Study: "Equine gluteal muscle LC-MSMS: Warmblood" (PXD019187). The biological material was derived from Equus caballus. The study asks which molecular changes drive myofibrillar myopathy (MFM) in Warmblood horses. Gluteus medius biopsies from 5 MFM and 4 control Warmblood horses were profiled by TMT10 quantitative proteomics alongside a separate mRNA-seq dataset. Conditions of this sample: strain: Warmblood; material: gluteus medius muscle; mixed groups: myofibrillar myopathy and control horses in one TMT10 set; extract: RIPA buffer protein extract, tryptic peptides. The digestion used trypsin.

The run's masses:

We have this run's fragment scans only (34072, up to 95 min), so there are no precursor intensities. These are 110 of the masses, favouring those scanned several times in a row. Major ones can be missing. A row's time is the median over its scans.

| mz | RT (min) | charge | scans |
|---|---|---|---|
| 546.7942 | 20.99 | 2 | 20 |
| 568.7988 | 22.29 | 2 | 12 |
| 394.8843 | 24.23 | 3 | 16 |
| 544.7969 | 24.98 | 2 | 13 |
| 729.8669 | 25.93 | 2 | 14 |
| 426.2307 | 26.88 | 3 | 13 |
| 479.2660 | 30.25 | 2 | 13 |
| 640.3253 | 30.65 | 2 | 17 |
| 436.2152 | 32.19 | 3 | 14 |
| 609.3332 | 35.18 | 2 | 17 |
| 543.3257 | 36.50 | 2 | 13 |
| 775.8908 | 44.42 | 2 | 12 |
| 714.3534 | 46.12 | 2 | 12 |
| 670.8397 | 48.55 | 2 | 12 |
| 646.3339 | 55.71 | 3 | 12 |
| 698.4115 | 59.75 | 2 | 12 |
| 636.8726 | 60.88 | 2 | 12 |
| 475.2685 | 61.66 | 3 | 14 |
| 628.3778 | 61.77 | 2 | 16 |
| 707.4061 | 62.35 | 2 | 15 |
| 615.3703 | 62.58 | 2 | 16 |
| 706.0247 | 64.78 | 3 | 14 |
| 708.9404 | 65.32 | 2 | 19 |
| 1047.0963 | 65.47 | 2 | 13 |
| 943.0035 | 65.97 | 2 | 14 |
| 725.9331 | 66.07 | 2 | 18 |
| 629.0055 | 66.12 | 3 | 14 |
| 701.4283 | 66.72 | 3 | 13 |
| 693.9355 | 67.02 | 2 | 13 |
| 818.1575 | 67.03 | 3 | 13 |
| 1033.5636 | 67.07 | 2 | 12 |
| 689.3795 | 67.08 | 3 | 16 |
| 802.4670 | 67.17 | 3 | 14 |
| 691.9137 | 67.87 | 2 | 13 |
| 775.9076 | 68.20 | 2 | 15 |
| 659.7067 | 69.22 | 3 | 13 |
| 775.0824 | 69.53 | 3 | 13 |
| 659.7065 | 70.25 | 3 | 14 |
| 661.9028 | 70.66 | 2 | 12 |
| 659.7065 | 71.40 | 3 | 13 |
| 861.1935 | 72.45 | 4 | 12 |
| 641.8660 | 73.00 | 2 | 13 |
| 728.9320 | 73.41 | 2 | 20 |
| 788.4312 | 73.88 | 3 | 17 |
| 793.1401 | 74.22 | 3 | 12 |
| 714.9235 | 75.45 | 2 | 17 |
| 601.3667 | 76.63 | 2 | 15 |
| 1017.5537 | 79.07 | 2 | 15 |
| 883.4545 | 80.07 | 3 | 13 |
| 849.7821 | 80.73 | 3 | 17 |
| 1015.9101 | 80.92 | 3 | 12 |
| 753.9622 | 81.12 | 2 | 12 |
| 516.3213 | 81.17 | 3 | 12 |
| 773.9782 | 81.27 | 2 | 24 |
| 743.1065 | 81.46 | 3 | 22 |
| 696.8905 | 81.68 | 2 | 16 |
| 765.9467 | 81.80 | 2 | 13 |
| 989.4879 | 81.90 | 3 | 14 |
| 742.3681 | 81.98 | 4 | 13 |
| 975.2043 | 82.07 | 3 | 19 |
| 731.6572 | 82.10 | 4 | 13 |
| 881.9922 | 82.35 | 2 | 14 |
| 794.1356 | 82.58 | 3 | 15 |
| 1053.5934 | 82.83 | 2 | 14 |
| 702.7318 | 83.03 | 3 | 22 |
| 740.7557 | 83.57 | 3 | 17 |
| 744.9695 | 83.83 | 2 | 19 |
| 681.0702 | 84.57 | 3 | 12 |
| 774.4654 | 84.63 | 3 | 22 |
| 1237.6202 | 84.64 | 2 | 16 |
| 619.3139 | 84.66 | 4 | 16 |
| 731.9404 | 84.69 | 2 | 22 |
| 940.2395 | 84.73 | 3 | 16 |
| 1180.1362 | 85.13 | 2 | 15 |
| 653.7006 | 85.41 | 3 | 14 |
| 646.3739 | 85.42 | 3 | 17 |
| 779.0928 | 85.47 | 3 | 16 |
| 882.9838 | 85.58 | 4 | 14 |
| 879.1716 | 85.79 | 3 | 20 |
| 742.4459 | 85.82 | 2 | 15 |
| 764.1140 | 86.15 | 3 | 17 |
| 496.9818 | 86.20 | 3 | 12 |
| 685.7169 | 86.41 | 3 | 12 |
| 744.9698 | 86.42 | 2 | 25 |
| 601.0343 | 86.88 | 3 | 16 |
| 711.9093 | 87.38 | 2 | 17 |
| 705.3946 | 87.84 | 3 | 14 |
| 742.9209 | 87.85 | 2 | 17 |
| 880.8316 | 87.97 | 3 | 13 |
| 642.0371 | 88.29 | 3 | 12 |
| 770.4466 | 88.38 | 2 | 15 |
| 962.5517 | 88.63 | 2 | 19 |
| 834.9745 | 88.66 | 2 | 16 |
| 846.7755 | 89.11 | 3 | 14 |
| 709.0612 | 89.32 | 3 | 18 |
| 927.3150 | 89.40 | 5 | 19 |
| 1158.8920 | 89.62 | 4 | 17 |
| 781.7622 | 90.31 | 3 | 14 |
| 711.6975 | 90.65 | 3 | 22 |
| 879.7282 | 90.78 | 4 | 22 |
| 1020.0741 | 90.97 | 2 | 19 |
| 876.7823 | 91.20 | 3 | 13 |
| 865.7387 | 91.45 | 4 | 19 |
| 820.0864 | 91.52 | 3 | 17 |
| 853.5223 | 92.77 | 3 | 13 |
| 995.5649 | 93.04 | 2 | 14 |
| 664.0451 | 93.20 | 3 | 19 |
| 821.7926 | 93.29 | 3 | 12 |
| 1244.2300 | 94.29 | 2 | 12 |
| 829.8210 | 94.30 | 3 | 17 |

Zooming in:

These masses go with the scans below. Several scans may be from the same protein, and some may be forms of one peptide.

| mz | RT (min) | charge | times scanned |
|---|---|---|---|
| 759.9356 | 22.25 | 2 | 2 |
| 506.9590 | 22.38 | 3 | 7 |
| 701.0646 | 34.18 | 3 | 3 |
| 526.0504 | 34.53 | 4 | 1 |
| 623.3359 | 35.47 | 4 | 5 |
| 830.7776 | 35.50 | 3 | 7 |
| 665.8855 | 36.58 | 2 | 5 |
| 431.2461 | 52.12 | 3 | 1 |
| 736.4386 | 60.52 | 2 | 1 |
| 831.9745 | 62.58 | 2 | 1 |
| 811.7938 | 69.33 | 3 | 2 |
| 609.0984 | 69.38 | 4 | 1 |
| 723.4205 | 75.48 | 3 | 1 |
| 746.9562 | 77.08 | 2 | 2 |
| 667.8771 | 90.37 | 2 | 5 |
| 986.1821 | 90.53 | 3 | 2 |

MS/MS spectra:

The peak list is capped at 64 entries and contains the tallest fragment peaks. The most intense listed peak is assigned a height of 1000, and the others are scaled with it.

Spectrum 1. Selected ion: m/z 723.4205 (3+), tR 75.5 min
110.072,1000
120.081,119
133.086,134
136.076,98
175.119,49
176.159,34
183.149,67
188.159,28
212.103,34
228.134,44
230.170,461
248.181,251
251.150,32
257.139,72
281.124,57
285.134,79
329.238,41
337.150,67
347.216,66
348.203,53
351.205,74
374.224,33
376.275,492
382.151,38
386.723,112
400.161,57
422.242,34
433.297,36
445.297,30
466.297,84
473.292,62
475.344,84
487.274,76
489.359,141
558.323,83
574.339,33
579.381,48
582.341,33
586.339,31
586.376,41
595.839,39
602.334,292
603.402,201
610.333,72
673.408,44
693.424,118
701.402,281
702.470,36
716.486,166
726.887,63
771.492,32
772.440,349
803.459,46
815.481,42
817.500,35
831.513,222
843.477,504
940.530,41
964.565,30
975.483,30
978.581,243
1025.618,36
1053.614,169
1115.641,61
Possible identities:
1) [TMT6plex]-GSVEVAAPLHFDLNIK[TMT6plex], 99%
Protein: Family with sequence similarity 185 member A (FAM185A, A0A9L0TC60)
Annotation: 110.072 is imm. H | 120.081 is imm. F | 228.134 is LN internal | 230.170 is tag ion | 251.150 is LH internal | 257.139 is HF-CO internal | 285.134 is HF internal | 348.203 is PLH internal | 374.224 is b2 | 376.275 is y1 | 400.161 is HFD internal | 445.297 is a3 | 473.292 is b3 | 489.359 is y2 | 558.323 is y7++ | 574.339 is a4 | 586.376 is y3-NH3 | 595.839 is b10++ | 602.334 is b4 | 603.402 is y3 | 673.408 is a5 | 701.402 is b5 | 716.486 is y4 | 726.887 is b12++ | 772.440 is b6 | 815.481 is a7 | 831.513 is y5 | 843.477 is b7 | 940.530 is b8 | 978.581 is y6 | 1025.618 is a9 | 1053.614 is b9 | 1115.641 is y7

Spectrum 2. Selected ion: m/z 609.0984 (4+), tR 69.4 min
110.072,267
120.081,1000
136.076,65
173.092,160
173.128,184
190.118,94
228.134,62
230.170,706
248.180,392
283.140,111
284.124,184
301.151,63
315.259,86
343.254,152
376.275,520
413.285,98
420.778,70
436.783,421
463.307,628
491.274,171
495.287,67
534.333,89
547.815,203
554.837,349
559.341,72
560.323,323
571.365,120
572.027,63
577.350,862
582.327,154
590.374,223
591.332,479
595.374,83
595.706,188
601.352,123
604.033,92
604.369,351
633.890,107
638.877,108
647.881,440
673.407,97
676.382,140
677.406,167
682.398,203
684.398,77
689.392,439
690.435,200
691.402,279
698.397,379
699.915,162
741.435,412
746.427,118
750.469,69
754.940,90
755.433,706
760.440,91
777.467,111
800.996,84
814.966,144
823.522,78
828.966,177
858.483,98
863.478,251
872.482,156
Possible identities:
1) [TMT6plex]-IVELRPGNVSSQFSLNSK[TMT6plex], 99%
Protein: Myosin light chain kinase 2, skeletal/cardiac muscle (MYLK2, A0A3Q2HGJ6)
Annotation: 120.081 is imm. F | 228.134 is LN internal | 230.170 is tag ion | 283.140 is NVS-H2O internal | 301.151 is NVS internal | 315.259 is a1 | 343.254 is b1 | 376.275 is y1 | 420.778 is b5++ | 463.307 is y2 | 554.837 is b8++ | 559.341 is y3-H2O | 560.323 is y3-NH3 | 571.365 is b3 | 577.350 is y3 | 604.369 is b9++ | 638.877 is b10-H2O++ | 647.881 is b10++ | 673.407 is y4-NH3 | 682.398 is b11-H2O++ | 690.435 is y4 | 691.402 is b11++ | 746.427 is b12-H2O++ | 755.433 is b12++ | 760.440 is y5-NH3 | 777.467 is y5 | 823.522 is b5-NH3 | 828.966 is b13++ | 863.478 is b14-H2O++ | 872.482 is b14++

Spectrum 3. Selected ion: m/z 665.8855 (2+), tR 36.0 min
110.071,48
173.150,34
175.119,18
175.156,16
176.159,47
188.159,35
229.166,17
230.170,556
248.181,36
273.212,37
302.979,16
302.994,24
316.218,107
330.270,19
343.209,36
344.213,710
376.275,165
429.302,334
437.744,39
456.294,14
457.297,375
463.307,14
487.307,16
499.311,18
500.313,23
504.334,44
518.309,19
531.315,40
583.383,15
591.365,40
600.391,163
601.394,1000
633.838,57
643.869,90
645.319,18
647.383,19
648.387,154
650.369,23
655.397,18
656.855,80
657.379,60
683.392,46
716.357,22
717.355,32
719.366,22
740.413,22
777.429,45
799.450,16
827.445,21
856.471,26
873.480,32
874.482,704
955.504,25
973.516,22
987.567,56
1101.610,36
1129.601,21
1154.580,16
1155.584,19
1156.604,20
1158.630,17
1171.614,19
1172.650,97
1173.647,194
Possible identities:
1) [TMT6plex]-NIPEGSQK[TMT6plex], 99%
Protein: Myosin light chain kinase 2, skeletal/cardiac muscle (MYLK2, A0A3Q2HGJ6)
Annotation: 230.170 is tag ion | 316.218 is a1 | 344.213 is b1 | 376.275 is y1 | 429.302 is a2 | 437.744 is y6++ | 457.297 is b2 | 487.307 is y2-NH3 | 504.334 is y2 | 591.365 is y3 | 648.387 is y4 | 655.397 is a4 | 657.379 is precursor-NH3++ | 683.392 is b4 | 740.413 is b5 | 777.429 is y5 | 799.450 is a6 | 827.445 is b6 | 856.471 is y6-H2O | 874.482 is y6 | 955.504 is b7 | 987.567 is y7

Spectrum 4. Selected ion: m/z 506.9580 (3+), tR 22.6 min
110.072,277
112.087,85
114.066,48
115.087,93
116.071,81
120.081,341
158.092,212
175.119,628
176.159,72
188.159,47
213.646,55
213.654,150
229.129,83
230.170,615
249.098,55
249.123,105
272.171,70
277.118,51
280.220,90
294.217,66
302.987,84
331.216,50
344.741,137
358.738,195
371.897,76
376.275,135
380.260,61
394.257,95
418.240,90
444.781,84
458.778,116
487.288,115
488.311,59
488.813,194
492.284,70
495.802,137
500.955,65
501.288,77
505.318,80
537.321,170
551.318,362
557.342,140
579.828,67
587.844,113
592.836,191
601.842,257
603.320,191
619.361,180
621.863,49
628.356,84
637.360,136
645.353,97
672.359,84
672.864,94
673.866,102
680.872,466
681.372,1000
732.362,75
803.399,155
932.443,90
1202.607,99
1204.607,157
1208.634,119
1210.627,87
Possible identities:
1) [TMT6plex]-K[TMT6plex]EAEGQTAAR, 99%
Protein: Myosin light chain kinase 2, skeletal/cardiac muscle (MYLK2, A0A3Q2HGJ6)
Annotation: 112.087 is imm. R-NH3 | 158.092 is y1-NH3 | 175.119 is y1 | 229.129 is y2-NH3 | 230.170 is tag ion | 294.217 is b1++ | 358.738 is b2++ | 394.257 is b3++ | 418.240 is y4 | 458.778 is b4++ | 487.288 is b5++ | 500.955 is precursor-H2O+++ | 501.288 is precursor-NH3+++ | 551.318 is b6++ | 592.836 is b7-H2O++ | 601.842 is b7++ | 603.320 is y6 | 628.356 is b8-H2O++ | 637.360 is b8++ | 732.362 is y7 | 803.399 is y8 | 932.443 is y9

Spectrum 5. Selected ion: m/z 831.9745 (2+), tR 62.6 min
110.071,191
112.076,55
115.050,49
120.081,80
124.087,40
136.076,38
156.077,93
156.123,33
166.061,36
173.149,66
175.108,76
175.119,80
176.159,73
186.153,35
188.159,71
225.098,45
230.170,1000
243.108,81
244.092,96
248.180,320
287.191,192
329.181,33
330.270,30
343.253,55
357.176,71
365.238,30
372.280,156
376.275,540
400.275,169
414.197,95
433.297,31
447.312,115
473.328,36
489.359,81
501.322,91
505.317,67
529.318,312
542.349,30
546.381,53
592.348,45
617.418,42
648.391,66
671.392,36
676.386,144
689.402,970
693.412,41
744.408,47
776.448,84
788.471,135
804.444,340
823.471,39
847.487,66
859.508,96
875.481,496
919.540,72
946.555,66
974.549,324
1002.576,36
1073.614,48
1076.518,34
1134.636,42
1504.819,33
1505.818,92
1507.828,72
Possible identities:
1) [TMT6plex]-GIEFQAVPSEK[TMT6plex], 99%
Protein: Myosin light chain kinase 2, skeletal/cardiac muscle (MYLK2, A0A3Q2HGJ6)
Annotation: 120.081 is imm. F | 230.170 is tag ion | 287.191 is b1 | 372.280 is a2 | 376.275 is y1 | 400.275 is b2 | 501.322 is a3 | 505.317 is y2 | 529.318 is b3 | 592.348 is y3 | 648.391 is a4 | 671.392 is y4-H2O | 676.386 is b4 | 689.402 is y4 | 776.448 is a5 | 788.471 is y5 | 804.444 is b5 | 847.487 is a6 | 859.508 is y6 | 875.481 is b6 | 946.555 is a7 | 974.549 is b7 | 1134.636 is y8

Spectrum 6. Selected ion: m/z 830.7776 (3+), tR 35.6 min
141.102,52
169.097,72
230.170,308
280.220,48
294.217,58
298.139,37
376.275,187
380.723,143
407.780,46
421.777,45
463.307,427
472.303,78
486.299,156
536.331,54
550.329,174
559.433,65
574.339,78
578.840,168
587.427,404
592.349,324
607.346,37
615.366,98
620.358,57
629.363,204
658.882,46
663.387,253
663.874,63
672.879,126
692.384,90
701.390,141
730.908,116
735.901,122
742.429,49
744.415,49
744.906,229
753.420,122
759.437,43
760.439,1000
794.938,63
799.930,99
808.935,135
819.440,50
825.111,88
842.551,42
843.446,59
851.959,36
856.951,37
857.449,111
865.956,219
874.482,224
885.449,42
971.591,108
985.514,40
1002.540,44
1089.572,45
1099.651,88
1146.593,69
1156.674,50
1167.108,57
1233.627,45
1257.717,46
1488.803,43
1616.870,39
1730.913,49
Possible identities:
1) [TMT6plex]-K[TMT6plex]PSAEQGTSGSQNPAESK[TMT6plex], 99%
Protein: Myosin light chain kinase 2, skeletal/cardiac muscle (MYLK2, A0A3Q2HGJ6)
Annotation: 141.102 is PA-CO internal | 169.097 is PA internal | 230.170 is tag ion | 294.217 is b1++ | 298.139 is PAE internal | 376.275 is y1 | 380.723 is y5++ | 421.777 is b4++ | 463.307 is y2 | 486.299 is b5++ | 550.329 is b6++ | 559.433 is a1 | 574.339 is y3-H2O | 578.840 is b7++ | 587.427 is b1 | 592.349 is y3 | 620.358 is b8-H2O++ | 629.363 is b8++ | 663.387 is y4 | 663.874 is b9-H2O++ | 672.879 is b9++ | 692.384 is b10-H2O++ | 701.390 is b10++ | 735.901 is b11-H2O++ | 742.429 is y5-H2O | 744.906 is b11++ | 760.439 is y5 | 799.930 is b12-H2O++ | 808.935 is b12++ | 825.111 is precursor-NH3+++ | 842.551 is b4 | 856.951 is b13-H2O++ | 857.449 is y6-NH3 | 865.956 is b13++ | 874.482 is y6 | 971.591 is b5 | 985.514 is y7-NH3 | 1002.540 is y7 | 1089.572 is y8 | 1099.651 is b6 | 1146.593 is y9 | 1156.674 is b7 | 1233.627 is y10 | 1257.717 is b8 | 1488.803 is b11 | 1616.870 is b12 | 1730.913 is b13

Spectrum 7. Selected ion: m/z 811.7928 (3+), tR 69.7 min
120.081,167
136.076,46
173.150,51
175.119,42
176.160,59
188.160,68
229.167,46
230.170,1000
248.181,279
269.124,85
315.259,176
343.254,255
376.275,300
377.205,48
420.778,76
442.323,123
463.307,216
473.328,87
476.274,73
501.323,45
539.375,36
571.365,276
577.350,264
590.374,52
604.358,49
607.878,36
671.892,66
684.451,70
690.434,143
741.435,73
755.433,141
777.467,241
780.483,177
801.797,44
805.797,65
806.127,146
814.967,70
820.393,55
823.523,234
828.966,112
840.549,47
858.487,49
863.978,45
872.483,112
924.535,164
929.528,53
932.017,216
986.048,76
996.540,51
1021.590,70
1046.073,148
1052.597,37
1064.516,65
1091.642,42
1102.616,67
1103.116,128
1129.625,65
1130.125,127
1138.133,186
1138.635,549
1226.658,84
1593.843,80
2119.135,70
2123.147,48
The same neutral mass as scan 2, in a different charge state and at about the same time. The peaks in common include that scan's b12++, b13++, b14++, y1, y2, y3, y4 and y5.
Possible identities:
1) [TMT6plex]-IVELRPGNVSSQFSLNSK[TMT6plex], 99%
Protein: Myosin light chain kinase 2, skeletal/cardiac muscle (MYLK2, A0A3Q2HGJ6)
Annotation: 120.081 is imm. F | 230.170 is tag ion | 269.124 is PGN internal | 315.259 is a1 | 343.254 is b1 | 376.275 is y1 | 420.778 is b5++ | 442.323 is b2 | 463.307 is y2 | 571.365 is b3 | 577.350 is y3 | 684.451 is b4 | 690.434 is y4 | 755.433 is b12++ | 777.467 is y5 | 805.797 is precursor-H2O+++ | 806.127 is precursor-NH3+++ | 823.523 is b5-NH3 | 828.966 is b13++ | 840.549 is b5 | 863.978 is b14-NH3++ | 872.483 is b14++ | 924.535 is y6 | 932.017 is y15++ | 986.048 is b16++ | 996.540 is y16++ | 1046.073 is y17++ | 1052.597 is y7 | 1091.642 is b8-NH3 | 1226.658 is y9 | 1593.843 is y13

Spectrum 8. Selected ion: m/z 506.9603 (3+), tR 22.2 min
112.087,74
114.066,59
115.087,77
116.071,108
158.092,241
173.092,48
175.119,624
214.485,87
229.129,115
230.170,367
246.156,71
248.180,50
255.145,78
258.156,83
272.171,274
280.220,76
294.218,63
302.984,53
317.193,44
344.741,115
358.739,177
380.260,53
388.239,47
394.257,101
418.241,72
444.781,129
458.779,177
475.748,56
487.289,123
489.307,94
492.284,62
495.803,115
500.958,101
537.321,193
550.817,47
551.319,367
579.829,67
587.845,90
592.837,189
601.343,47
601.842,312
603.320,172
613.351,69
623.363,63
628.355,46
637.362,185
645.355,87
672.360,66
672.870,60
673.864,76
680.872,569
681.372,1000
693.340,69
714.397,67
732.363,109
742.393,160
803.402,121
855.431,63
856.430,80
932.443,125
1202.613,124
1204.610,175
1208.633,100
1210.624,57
The same precursor as scan 4 and at about the same time. Shared peaks include scan 4's b7++, b8++, y1, y4, y6, y7, y8 and y9.
Possible identities:
1) [TMT6plex]-K[TMT6plex]EAEGQTAAR, 99%
Protein: Myosin light chain kinase 2, skeletal/cardiac muscle (MYLK2, A0A3Q2HGJ6)
Annotation: 112.087 is imm. R-NH3 | 158.092 is y1-NH3 | 173.092 is TA internal | 175.119 is y1 | 229.129 is y2-NH3 | 230.170 is tag ion | 246.156 is y2 | 294.218 is b1++ | 317.193 is y3 | 358.739 is b2++ | 394.257 is b3++ | 418.241 is y4 | 458.779 is b4++ | 487.289 is b5++ | 500.958 is precursor-H2O+++ | 551.319 is b6++ | 592.837 is b7-H2O++ | 601.842 is b7++ | 603.320 is y6 | 628.355 is b8-H2O++ | 637.362 is b8++ | 732.363 is y7 | 803.402 is y8 | 932.443 is y9

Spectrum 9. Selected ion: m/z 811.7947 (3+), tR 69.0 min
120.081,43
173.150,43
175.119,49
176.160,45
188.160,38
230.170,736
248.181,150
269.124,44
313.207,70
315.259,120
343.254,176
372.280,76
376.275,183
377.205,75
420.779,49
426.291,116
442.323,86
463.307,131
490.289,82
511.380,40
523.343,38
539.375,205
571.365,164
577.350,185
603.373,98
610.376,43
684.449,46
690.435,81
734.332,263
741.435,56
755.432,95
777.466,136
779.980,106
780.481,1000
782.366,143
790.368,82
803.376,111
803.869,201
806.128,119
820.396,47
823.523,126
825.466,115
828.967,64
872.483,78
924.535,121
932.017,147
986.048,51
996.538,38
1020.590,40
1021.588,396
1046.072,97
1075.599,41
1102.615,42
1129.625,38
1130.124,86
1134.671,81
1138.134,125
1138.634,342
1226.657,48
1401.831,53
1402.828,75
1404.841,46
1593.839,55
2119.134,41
Same neutral mass as scan 2, at another charge and at about the same time. Shared peaks include scan 2's b12++, b13++, b14++, y1, y2, y3, y4 and y5.
Possible identities:
1) [TMT6plex]-IVELRPGNVSSQFSLNSK[TMT6plex], 99%
Protein: Myosin light chain kinase 2, skeletal/cardiac muscle (MYLK2, A0A3Q2HGJ6)
Annotation: 120.081 is imm. F | 230.170 is tag ion | 269.124 is PGN internal | 315.259 is a1 | 343.254 is b1 | 376.275 is y1 | 420.779 is b5++ | 442.323 is b2 | 463.307 is y2 | 571.365 is b3 | 577.350 is y3 | 684.449 is b4 | 690.435 is y4 | 755.432 is b12++ | 777.466 is y5 | 806.128 is precursor-NH3+++ | 823.523 is b5-NH3 | 828.967 is b13++ | 872.483 is b14++ | 924.535 is y6 | 932.017 is y15++ | 986.048 is b16++ | 996.538 is y16++ | 1046.072 is y17++ | 1226.657 is y9 | 1593.839 is y13

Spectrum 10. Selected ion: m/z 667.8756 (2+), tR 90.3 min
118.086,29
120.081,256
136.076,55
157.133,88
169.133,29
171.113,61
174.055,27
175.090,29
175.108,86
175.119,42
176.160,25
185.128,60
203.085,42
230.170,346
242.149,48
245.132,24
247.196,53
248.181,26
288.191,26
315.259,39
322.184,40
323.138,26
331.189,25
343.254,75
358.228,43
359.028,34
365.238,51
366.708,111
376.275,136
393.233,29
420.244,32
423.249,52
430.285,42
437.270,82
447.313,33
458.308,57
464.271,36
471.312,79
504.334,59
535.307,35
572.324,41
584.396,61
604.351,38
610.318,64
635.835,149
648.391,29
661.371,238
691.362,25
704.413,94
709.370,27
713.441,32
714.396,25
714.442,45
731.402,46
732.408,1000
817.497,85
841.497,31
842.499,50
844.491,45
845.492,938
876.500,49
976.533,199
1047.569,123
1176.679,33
Possible identities:
1) [TMT6plex]-ISSSGALMALGV, 99%
Protein: Myosin light chain kinase 2, skeletal/cardiac muscle (MYLK2, A0A3Q2HGJ6)
Annotation: 118.086 is y1 | 157.133 is AL-CO internal | 171.113 is LG internal | 175.090 is MA-CO internal | 175.108 is y2 | 185.128 is AL internal | 203.085 is MA internal | 230.170 is tag ion | 242.149 is GAL internal | 245.132 is LM internal | 288.191 is y3 | 315.259 is a1 | 343.254 is b1 | 430.285 is b2 | 604.351 is b4 | 661.371 is b5 | 704.413 is a6 | 714.396 is b6-H2O | 732.408 is b6 | 817.497 is a7 | 845.492 is b7 | 976.533 is b8 | 1047.569 is b9

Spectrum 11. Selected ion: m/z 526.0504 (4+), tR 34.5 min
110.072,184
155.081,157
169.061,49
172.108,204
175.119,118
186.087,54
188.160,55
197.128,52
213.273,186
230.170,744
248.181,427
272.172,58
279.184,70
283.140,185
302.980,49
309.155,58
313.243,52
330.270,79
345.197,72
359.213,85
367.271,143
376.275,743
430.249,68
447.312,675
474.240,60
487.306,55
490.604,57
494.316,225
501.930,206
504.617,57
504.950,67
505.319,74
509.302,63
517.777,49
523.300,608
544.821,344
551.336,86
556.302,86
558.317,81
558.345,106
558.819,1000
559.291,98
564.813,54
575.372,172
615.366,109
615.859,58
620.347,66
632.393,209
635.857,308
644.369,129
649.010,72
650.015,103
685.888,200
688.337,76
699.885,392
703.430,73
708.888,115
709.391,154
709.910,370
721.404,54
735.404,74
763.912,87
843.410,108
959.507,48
Possible identities:
1) [TMT6plex]-EAEEK[TMT6plex]APGQAGQAK[TMT6plex], 99%
Protein: Myosin light chain kinase 2, skeletal/cardiac muscle (MYLK2, A0A3Q2HGJ6)
Annotation: 155.081 is PG internal | 186.087 is GQ internal | 230.170 is tag ion | 283.140 is PGQ internal | 359.213 is b1 | 376.275 is y1 | 430.249 is b2 | 447.312 is y2 | 487.306 is EK[TMT6plex] internal | 523.300 is b5++ | 558.345 is y3-NH3 | 558.819 is b6++ | 559.291 is b3 | 575.372 is y3 | 615.366 is y4-NH3 | 632.393 is y4 | 635.857 is b8++ | 688.337 is b4 | 699.885 is b9++ | 703.430 is y5 | 735.404 is b10++ | 763.912 is b11++

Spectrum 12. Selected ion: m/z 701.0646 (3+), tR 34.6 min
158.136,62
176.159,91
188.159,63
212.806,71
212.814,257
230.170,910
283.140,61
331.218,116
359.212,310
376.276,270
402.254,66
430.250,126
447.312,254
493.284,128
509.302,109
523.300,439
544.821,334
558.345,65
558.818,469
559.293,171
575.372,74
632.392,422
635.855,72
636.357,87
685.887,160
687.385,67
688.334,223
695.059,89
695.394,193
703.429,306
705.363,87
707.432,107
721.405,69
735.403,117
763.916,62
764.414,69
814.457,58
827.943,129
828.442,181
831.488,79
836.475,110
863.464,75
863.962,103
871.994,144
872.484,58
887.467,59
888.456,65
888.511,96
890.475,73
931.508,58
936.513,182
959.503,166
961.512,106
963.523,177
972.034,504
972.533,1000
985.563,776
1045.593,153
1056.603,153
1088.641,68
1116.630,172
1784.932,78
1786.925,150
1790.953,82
Same neutral mass as scan 11, at another charge and at about the same time. The peaks in common include that scan's b8++, b10++, b11++, y1, y2, y3, y4 and y5.
Possible identities:
1) [TMT6plex]-EAEEK[TMT6plex]APGQAGQAK[TMT6plex], 99%
Protein: Myosin light chain kinase 2, skeletal/cardiac muscle (MYLK2, A0A3Q2HGJ6)
Annotation: 230.170 is tag ion | 283.140 is PGQ internal | 331.218 is a1 | 359.212 is b1 | 376.276 is y1 | 402.254 is a2 | 430.250 is b2 | 447.312 is y2 | 493.284 is y8++ | 523.300 is b5++ | 558.345 is y3-NH3 | 558.818 is b6++ | 559.293 is b3 | 575.372 is y3 | 632.392 is y4 | 635.855 is b8++ | 636.357 is b8++ 13C | 687.385 is AEEK[TMT6plex] internal | 688.334 is b4 | 695.059 is precursor-H2O+++ | 695.394 is precursor-NH3+++ | 703.429 is y5 | 707.432 is y10++ | 735.403 is b10++ | 763.916 is b11++ | 764.414 is b11++ 13C | 814.457 is y6-NH3 | 827.943 is b12++ | 828.442 is b12++ 13C | 831.488 is y6 | 836.475 is y12++ | 863.464 is b13++ | 863.962 is b13++ 13C | 871.994 is y13++ | 888.511 is y7 | 985.563 is y8 | 1045.593 is b5 | 1056.603 is y9 | 1088.641 is a6 | 1116.630 is b6

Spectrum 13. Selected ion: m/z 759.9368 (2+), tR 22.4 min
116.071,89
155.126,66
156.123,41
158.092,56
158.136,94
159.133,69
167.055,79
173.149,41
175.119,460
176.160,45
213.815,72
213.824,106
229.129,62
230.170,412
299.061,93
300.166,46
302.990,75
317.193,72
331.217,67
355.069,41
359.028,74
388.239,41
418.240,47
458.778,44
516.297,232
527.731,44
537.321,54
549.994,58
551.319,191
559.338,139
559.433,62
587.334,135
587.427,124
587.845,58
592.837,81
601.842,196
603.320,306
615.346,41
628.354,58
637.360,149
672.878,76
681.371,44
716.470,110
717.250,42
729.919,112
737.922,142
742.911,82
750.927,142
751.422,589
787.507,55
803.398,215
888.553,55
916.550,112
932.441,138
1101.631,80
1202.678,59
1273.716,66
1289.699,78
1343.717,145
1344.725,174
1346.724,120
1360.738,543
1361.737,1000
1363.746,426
The same neutral mass as scan 8, at another charge and at about the same time. Recurring here: that scan's b7++, b8++, y1, y3, y4, y6, y8 and y9.
Possible identities:
1) [TMT6plex]-K[TMT6plex]EAEGQTAAR, 99%
Protein: Myosin light chain kinase 2, skeletal/cardiac muscle (MYLK2, A0A3Q2HGJ6)
Annotation: 158.092 is y1-NH3 | 175.119 is y1 | 229.129 is y2-NH3 | 230.170 is tag ion | 300.166 is y3-NH3 | 317.193 is y3 | 418.240 is y4 | 551.319 is b6++ | 559.433 is a1 | 587.427 is b1 | 592.837 is b7-H2O++ | 601.842 is b7++ | 603.320 is y6 | 628.354 is b8-H2O++ | 637.360 is b8++ | 672.878 is b9++ | 716.470 is b2 | 750.927 is precursor-H2O++ | 751.422 is precursor-NH3++ | 787.507 is b3 | 803.398 is y8 | 888.553 is a4 | 916.550 is b4 | 932.441 is y9 | 1101.631 is b6 | 1202.678 is b7 | 1273.716 is b8

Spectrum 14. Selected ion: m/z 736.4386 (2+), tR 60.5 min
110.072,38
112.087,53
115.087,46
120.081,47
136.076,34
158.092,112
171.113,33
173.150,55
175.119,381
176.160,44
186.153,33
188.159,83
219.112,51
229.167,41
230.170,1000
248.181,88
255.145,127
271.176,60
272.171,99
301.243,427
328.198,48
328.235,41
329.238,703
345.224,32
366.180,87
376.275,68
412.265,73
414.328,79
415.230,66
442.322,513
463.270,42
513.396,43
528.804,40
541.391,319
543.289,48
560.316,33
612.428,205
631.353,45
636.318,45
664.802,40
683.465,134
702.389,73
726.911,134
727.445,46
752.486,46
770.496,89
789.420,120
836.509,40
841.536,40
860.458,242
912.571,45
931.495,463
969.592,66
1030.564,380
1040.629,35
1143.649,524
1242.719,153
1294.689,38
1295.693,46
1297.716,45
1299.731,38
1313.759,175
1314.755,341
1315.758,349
Possible identities:
1) [TMT6plex]-VLVAASAAGASGLR, 99%
Protein: Family with sequence similarity 185 member A (FAM185A, A0A9L0TC60)
Annotation: 112.087 is imm. R-NH3 | 158.092 is y1-NH3 | 171.113 is VA internal | 175.119 is y1 | 230.170 is tag ion | 271.176 is y2-NH3 | 301.243 is a1 | 328.198 is y3-NH3 | 329.238 is b1 | 345.224 is y3 | 414.328 is a2 | 415.230 is y4-NH3 | 442.322 is b2 | 513.396 is a3 | 541.391 is b3 | 543.289 is y6-NH3 | 560.316 is y6 | 612.428 is b4 | 631.353 is y7 | 683.465 is b5 | 702.389 is y8 | 727.445 is precursor-H2O++ | 752.486 is b6-H2O | 770.496 is b6 | 789.420 is y9 | 841.536 is b7 | 860.458 is y10 | 912.571 is b8 | 931.495 is y11 | 969.592 is b9 | 1030.564 is y12 | 1040.629 is b10 | 1143.649 is y13

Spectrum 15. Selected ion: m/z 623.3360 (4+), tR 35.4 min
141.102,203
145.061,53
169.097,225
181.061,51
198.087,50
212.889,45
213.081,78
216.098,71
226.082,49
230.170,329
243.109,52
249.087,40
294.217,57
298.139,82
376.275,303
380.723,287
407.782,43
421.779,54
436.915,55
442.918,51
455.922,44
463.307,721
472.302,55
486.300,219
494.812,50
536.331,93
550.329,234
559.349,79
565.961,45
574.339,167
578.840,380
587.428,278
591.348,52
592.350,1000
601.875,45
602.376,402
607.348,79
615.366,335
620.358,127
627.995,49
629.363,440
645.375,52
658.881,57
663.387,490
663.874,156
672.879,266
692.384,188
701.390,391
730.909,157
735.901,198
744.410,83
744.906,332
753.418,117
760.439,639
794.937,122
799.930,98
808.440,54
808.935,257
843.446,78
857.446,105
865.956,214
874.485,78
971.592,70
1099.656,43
The same neutral mass as scan 6, at another charge and at about the same time. The peaks in common include scan 6's b13++, y1, y2, y3, y4, y5, y5++ and y6.
Possible identities:
1) [TMT6plex]-K[TMT6plex]PSAEQGTSGSQNPAESK[TMT6plex], 99%
Protein: Myosin light chain kinase 2, skeletal/cardiac muscle (MYLK2, A0A3Q2HGJ6)
Annotation: 141.102 is PA-CO internal | 145.061 is SG internal | 169.097 is PA internal | 198.087 is SQ-H2O internal | 216.098 is SQ internal | 230.170 is tag ion | 243.109 is QN internal | 294.217 is b1++ | 298.139 is PAE internal | 376.275 is y1 | 380.723 is y5++ | 421.779 is b4++ | 463.307 is y2 | 486.300 is b5++ | 550.329 is b6++ | 574.339 is y3-H2O | 578.840 is b7++ | 587.428 is b1 | 592.350 is y3 | 620.358 is b8-H2O++ | 629.363 is b8++ | 645.375 is y4-H2O | 663.387 is y4 | 663.874 is b9-H2O++ | 672.879 is b9++ | 692.384 is b10-H2O++ | 701.390 is b10++ | 735.901 is b11-H2O++ | 744.906 is b11++ | 760.439 is y5 | 799.930 is b12-H2O++ | 808.935 is b12++ | 865.956 is b13++ | 874.485 is y6 | 971.592 is b5 | 1099.656 is b6

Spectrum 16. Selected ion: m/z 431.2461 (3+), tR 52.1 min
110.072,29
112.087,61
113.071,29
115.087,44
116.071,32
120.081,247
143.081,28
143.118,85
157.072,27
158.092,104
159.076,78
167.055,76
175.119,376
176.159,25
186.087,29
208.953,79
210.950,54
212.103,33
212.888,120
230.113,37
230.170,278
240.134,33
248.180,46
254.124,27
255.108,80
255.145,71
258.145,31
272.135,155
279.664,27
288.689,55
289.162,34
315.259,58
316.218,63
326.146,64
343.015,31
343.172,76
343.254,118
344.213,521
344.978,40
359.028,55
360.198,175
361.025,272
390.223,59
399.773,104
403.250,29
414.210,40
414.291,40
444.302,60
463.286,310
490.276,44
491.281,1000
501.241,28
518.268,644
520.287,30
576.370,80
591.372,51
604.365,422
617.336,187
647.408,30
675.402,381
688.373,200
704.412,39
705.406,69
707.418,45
Possible identities:
1) [TMT6plex]-NFIAVSAANR, 99%
Protein: Myosin light chain kinase 2, skeletal/cardiac muscle (MYLK2, A0A3Q2HGJ6)
Annotation: 112.087 is imm. R-NH3 | 115.087 is AA-CO internal | 120.081 is imm. F | 143.081 is AA internal | 158.092 is y1-NH3 | 159.076 is SA internal | 175.119 is y1 | 186.087 is AN internal | 212.103 is SAA-H2O internal | 230.113 is SAA internal | 230.170 is tag ion | 240.134 is AVS-H2O internal | 258.145 is AVS internal | 272.135 is y2-NH3 | 289.162 is y2 | 316.218 is a1 | 343.172 is y3-NH3 | 344.213 is b1 | 360.198 is y3 | 414.210 is y4-NH3 | 463.286 is a2 | 491.281 is b2 | 501.241 is y5-NH3 | 518.268 is y5 | 576.370 is a3 | 604.365 is b3 | 617.336 is y6 | 647.408 is a4 | 675.402 is b4 | 688.373 is y7

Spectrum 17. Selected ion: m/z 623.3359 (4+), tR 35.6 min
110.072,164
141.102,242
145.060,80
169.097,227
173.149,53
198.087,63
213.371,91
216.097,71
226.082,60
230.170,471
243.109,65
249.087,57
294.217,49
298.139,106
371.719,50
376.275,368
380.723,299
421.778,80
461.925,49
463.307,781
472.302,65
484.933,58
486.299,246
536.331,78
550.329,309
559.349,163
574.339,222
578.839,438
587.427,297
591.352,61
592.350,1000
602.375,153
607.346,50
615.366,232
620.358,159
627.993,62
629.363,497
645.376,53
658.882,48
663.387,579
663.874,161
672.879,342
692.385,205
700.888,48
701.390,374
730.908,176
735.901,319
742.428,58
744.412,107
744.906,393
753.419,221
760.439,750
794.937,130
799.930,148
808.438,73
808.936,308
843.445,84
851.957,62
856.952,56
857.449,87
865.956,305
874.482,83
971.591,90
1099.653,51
The same precursor as scan 15 and at about the same time. Shared peaks include scan 15's b13++, y1, y2, y3, y4, y5, y5++ and y6.
Possible identities:
1) [TMT6plex]-K[TMT6plex]PSAEQGTSGSQNPAESK[TMT6plex], 99%
Protein: Myosin light chain kinase 2, skeletal/cardiac muscle (MYLK2, A0A3Q2HGJ6)
Annotation: 141.102 is PA-CO internal | 145.060 is SG internal | 169.097 is PA internal | 198.087 is SQ-H2O internal | 216.097 is SQ internal | 230.170 is tag ion | 243.109 is QN internal | 294.217 is b1++ | 298.139 is PAE internal | 371.719 is y5-H2O++ | 376.275 is y1 | 380.723 is y5++ | 421.778 is b4++ | 463.307 is y2 | 486.299 is b5++ | 550.329 is b6++ | 574.339 is y3-H2O | 578.839 is b7++ | 587.427 is b1 | 592.350 is y3 | 620.358 is b8-H2O++ | 629.363 is b8++ | 645.376 is y4-H2O | 663.387 is y4 | 663.874 is b9-H2O++ | 672.879 is b9++ | 692.385 is b10-H2O++ | 701.390 is b10++ | 735.901 is b11-H2O++ | 742.428 is y5-H2O | 744.906 is b11++ | 760.439 is y5 | 799.930 is b12-H2O++ | 808.936 is b12++ | 856.952 is b13-H2O++ | 857.449 is y6-NH3 | 865.956 is b13++ | 874.482 is y6 | 971.591 is b5 | 1099.653 is b6

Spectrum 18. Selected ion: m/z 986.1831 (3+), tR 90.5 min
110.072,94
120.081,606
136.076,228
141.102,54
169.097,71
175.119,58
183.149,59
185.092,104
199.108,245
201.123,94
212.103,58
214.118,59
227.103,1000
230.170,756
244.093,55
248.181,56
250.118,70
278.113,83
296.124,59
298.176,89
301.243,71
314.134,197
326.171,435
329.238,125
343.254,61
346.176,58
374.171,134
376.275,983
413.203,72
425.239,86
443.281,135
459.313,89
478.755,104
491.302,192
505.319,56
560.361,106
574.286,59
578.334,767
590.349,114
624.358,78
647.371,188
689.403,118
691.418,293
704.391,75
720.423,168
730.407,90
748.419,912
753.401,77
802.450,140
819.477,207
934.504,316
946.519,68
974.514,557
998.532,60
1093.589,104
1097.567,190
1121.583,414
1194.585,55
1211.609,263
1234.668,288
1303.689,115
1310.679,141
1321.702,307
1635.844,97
Possible identities:
1) [TMT6plex]-VNFGTPEFLSPEVVNYDQISDK[TMT6plex], 99%
Protein: Myosin light chain kinase 2, skeletal/cardiac muscle (MYLK2, A0A3Q2HGJ6)
Annotation: 120.081 is imm. F | 136.076 is imm. Y | 185.092 is SP internal | 199.108 is TP internal | 201.123 is LS internal | 214.118 is VN internal | 227.103 is PE internal | 230.170 is tag ion | 244.093 is DQ internal | 250.118 is NY-CO internal | 278.113 is NY internal | 296.124 is SPE-H2O internal | 298.176 is LSP internal | 301.243 is a1 | 314.134 is SPE internal | 326.171 is PEV internal | 329.238 is b1 | 374.171 is PEF internal | 376.275 is y1 | 413.203 is SPEV internal | 425.239 is PEVV internal | 443.281 is b2 | 491.302 is y2 | 574.286 is PEFLS internal | 578.334 is y3 | 590.349 is b3 | 647.371 is b4 | 691.418 is y4 | 720.423 is a5 | 730.407 is b5-H2O | 748.419 is b5 | 802.450 is y5-NH3 | 819.477 is y5 | 934.504 is y6 | 946.519 is a7 | 974.514 is b7 | 1093.589 is a8 | 1097.567 is y7 | 1121.583 is b8 | 1194.585 is y8-NH3 | 1211.609 is y8 | 1234.668 is b9 | 1303.689 is b10-H2O | 1310.679 is y9 | 1321.702 is b10 | 1635.844 is y12

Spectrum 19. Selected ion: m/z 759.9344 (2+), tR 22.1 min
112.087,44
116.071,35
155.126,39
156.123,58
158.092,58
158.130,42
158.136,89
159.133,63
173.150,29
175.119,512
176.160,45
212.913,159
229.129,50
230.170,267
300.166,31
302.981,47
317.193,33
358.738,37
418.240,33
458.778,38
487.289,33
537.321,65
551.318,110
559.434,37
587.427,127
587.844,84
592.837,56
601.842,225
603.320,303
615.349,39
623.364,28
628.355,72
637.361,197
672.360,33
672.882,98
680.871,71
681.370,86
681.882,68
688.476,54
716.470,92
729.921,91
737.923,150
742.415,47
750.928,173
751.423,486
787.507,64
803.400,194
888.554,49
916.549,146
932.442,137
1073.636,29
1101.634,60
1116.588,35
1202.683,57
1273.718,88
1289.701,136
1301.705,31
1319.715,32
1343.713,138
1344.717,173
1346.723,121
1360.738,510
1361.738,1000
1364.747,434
The same neutral mass as scan 4, in a different charge state and at about the same time. Shared peaks include scan 4's b6++, b7++, b8++, y1, y4, y6, y8 and y9.
Possible identities:
1) [TMT6plex]-K[TMT6plex]EAEGQTAAR, 99%
Protein: Myosin light chain kinase 2, skeletal/cardiac muscle (MYLK2, A0A3Q2HGJ6)
Annotation: 112.087 is imm. R-NH3 | 158.092 is y1-NH3 | 175.119 is y1 | 229.129 is y2-NH3 | 230.170 is tag ion | 300.166 is y3-NH3 | 317.193 is y3 | 418.240 is y4 | 487.289 is b5++ | 551.318 is b6++ | 559.434 is a1 | 587.427 is b1 | 592.837 is b7-H2O++ | 601.842 is b7++ | 603.320 is y6 | 628.355 is b8-H2O++ | 637.361 is b8++ | 672.882 is b9++ | 688.476 is a2 | 716.470 is b2 | 750.928 is precursor-H2O++ | 751.423 is precursor-NH3++ | 787.507 is b3 | 803.400 is y8 | 888.554 is a4 | 916.549 is b4 | 932.442 is y9 | 1073.636 is a6 | 1101.634 is b6 | 1202.683 is b7 | 1273.718 is b8

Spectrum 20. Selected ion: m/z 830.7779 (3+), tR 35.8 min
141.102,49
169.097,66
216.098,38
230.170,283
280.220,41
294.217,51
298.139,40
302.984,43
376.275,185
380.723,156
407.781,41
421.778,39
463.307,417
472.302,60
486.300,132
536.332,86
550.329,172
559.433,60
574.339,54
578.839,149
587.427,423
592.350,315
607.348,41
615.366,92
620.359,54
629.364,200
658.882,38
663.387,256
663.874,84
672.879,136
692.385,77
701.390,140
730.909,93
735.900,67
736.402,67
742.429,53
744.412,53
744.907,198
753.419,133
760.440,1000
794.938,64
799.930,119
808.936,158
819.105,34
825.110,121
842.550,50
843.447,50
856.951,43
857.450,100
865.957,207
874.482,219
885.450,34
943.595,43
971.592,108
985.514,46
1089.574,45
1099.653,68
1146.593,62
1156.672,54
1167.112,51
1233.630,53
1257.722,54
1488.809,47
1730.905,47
The same precursor as scan 6 and at about the same time. Recurring here: that scan's y3, y4, y5, y5++, y6, y8, y9 and y10.
Possible identities:
1) [TMT6plex]-K[TMT6plex]PSAEQGTSGSQNPAESK[TMT6plex], 99%
Protein: Myosin light chain kinase 2, skeletal/cardiac muscle (MYLK2, A0A3Q2HGJ6)
Annotation: 141.102 is PA-CO internal | 169.097 is PA internal | 216.098 is SQ internal | 230.170 is tag ion | 294.217 is b1++ | 298.139 is PAE internal | 376.275 is y1 | 380.723 is y5++ | 421.778 is b4++ | 463.307 is y2 | 486.300 is b5++ | 550.329 is b6++ | 559.433 is a1 | 574.339 is y3-H2O | 578.839 is b7++ | 587.427 is b1 | 592.350 is y3 | 620.359 is b8-H2O++ | 629.364 is b8++ | 663.387 is y4 | 663.874 is b9-H2O++ | 672.879 is b9++ | 692.385 is b10-H2O++ | 701.390 is b10++ | 735.900 is b11-H2O++ | 736.402 is b11-H2O++ 13C | 742.429 is y5-H2O | 744.907 is b11++ | 760.440 is y5 | 799.930 is b12-H2O++ | 808.936 is b12++ | 825.110 is precursor-NH3+++ | 842.550 is b4 | 856.951 is b13-H2O++ | 857.450 is y6-NH3 | 865.957 is b13++ | 874.482 is y6 | 943.595 is a5 | 971.592 is b5 | 985.514 is y7-NH3 | 1089.574 is y8 | 1099.653 is b6 | 1146.593 is y9 | 1156.672 is b7 | 1233.630 is y10 | 1257.722 is b8 | 1488.809 is b11 | 1730.905 is b13

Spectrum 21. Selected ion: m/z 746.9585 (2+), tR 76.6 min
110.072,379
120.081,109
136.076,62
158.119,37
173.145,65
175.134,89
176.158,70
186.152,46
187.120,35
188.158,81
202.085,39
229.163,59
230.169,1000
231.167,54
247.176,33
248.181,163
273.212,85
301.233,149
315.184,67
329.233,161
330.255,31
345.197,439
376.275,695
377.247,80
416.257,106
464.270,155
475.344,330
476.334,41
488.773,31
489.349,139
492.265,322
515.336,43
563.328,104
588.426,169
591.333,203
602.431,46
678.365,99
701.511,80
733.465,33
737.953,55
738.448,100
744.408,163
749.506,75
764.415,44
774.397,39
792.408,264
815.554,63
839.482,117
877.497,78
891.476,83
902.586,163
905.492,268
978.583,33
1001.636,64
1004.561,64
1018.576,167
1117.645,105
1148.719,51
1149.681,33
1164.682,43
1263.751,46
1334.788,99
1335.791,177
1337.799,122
Possible identities:
1) [TMT6plex]-DFVSNLIVK[TMT6plex], 99%
Protein: Myosin light chain kinase 2, skeletal/cardiac muscle (MYLK2, A0A3Q2HGJ6)
Annotation: 120.081 is imm. F | 230.169 is tag ion | 345.197 is b1 | 376.275 is y1 | 464.270 is a2 | 475.344 is y2 | 492.265 is b2 | 588.426 is y3 | 591.333 is b3 | 678.365 is b4 | 701.511 is y4 | 737.953 is precursor-H2O++ | 738.448 is precursor-NH3++ | 764.415 is a5 | 774.397 is b5-H2O | 792.408 is b5 | 815.554 is y5 | 877.497 is a6 | 902.586 is y6 | 905.492 is b6 | 1018.576 is b7 | 1117.645 is b8 | 1148.719 is y8

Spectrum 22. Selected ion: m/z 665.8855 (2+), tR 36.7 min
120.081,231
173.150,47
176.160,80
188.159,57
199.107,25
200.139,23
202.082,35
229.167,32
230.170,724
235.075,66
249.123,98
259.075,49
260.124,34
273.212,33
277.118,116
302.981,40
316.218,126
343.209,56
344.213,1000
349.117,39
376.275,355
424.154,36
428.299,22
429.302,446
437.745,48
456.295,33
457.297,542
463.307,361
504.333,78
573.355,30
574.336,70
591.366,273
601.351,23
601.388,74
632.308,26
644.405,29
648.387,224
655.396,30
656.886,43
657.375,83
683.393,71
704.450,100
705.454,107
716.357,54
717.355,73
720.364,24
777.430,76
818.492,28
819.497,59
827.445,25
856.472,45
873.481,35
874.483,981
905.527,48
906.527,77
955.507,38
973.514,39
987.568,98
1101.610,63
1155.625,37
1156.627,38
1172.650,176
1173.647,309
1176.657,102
Same precursor as scan 3. Shared peaks include that scan's y1, y2, y3, y4, y5, y6, y6++ and y7.
Possible identities:
1) [TMT6plex]-NIPEGSQK[TMT6plex], 99%
Protein: Myosin light chain kinase 2, skeletal/cardiac muscle (MYLK2, A0A3Q2HGJ6)
Annotation: 230.170 is tag ion | 316.218 is a1 | 344.213 is b1 | 376.275 is y1 | 429.302 is a2 | 437.745 is y6++ | 457.297 is b2 | 504.333 is y2 | 573.355 is y3-H2O | 574.336 is y3-NH3 | 591.366 is y3 | 648.387 is y4 | 655.396 is a4 | 656.886 is precursor-H2O++ | 657.375 is precursor-NH3++ | 683.393 is b4 | 777.430 is y5 | 827.445 is b6 | 856.472 is y6-H2O | 874.483 is y6 | 955.507 is b7 | 987.568 is y7

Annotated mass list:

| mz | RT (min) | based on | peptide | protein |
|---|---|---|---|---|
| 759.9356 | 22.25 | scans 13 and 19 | [TMT6plex]-K[TMT6plex]EAEGQTAAR | MYLK2 |
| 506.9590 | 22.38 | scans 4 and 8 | [TMT6plex]-K[TMT6plex]EAEGQTAAR | MYLK2 |
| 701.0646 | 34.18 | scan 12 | [TMT6plex]-EAEEK[TMT6plex]APGQAGQAK[TMT6plex] | MYLK2 |
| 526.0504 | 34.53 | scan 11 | [TMT6plex]-EAEEK[TMT6plex]APGQAGQAK[TMT6plex] | MYLK2 |
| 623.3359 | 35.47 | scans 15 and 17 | [TMT6plex]-K[TMT6plex]PSAEQGTSGSQNPAESK[TMT6plex] | MYLK2 |
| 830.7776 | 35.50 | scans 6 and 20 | [TMT6plex]-K[TMT6plex]PSAEQGTSGSQNPAESK[TMT6plex] | MYLK2 |
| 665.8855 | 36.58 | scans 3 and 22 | [TMT6plex]-NIPEGSQK[TMT6plex] | MYLK2 |
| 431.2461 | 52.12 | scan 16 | [TMT6plex]-NFIAVSAANR | MYLK2 |
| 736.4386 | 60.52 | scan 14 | [TMT6plex]-VLVAASAAGASGLR | FAM185A |
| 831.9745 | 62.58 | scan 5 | [TMT6plex]-GIEFQAVPSEK[TMT6plex] | MYLK2 |
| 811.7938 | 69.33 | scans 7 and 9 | [TMT6plex]-IVELRPGNVSSQFSLNSK[TMT6plex] | MYLK2 |
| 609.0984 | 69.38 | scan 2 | [TMT6plex]-IVELRPGNVSSQFSLNSK[TMT6plex] | MYLK2 |
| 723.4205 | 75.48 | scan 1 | [TMT6plex]-GSVEVAAPLHFDLNIK[TMT6plex] | FAM185A |
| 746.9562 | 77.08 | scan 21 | [TMT6plex]-DFVSNLIVK[TMT6plex] | MYLK2 |
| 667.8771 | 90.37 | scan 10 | [TMT6plex]-ISSSGALMALGV | MYLK2 |
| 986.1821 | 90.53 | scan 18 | [TMT6plex]-VNFGTPEFLSPEVVNYDQISDK[TMT6plex] | MYLK2 |

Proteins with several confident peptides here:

- Scans 1 and 14: 2 peptides of Family with sequence similarity 185 member A (FAM185A, A0A9L0TC60). These scans cover residues 76-89 and 110-125 of its 457 residues.
- Scans 2, 3, 4, 5, 6, 7, 8, 9, 10, 11, 12, 13, 15, 16, 17, 18, 19, 20, 21 and 22: 10 peptides of Myosin light chain kinase 2, skeletal/cardiac muscle (MYLK2, A0A3Q2HGJ6). These scans cover residues 415-432, 436-445, 504-525, 533-543, 577-594, 747-768, 821-829, 878-887 and 891-902 of its 902 residues.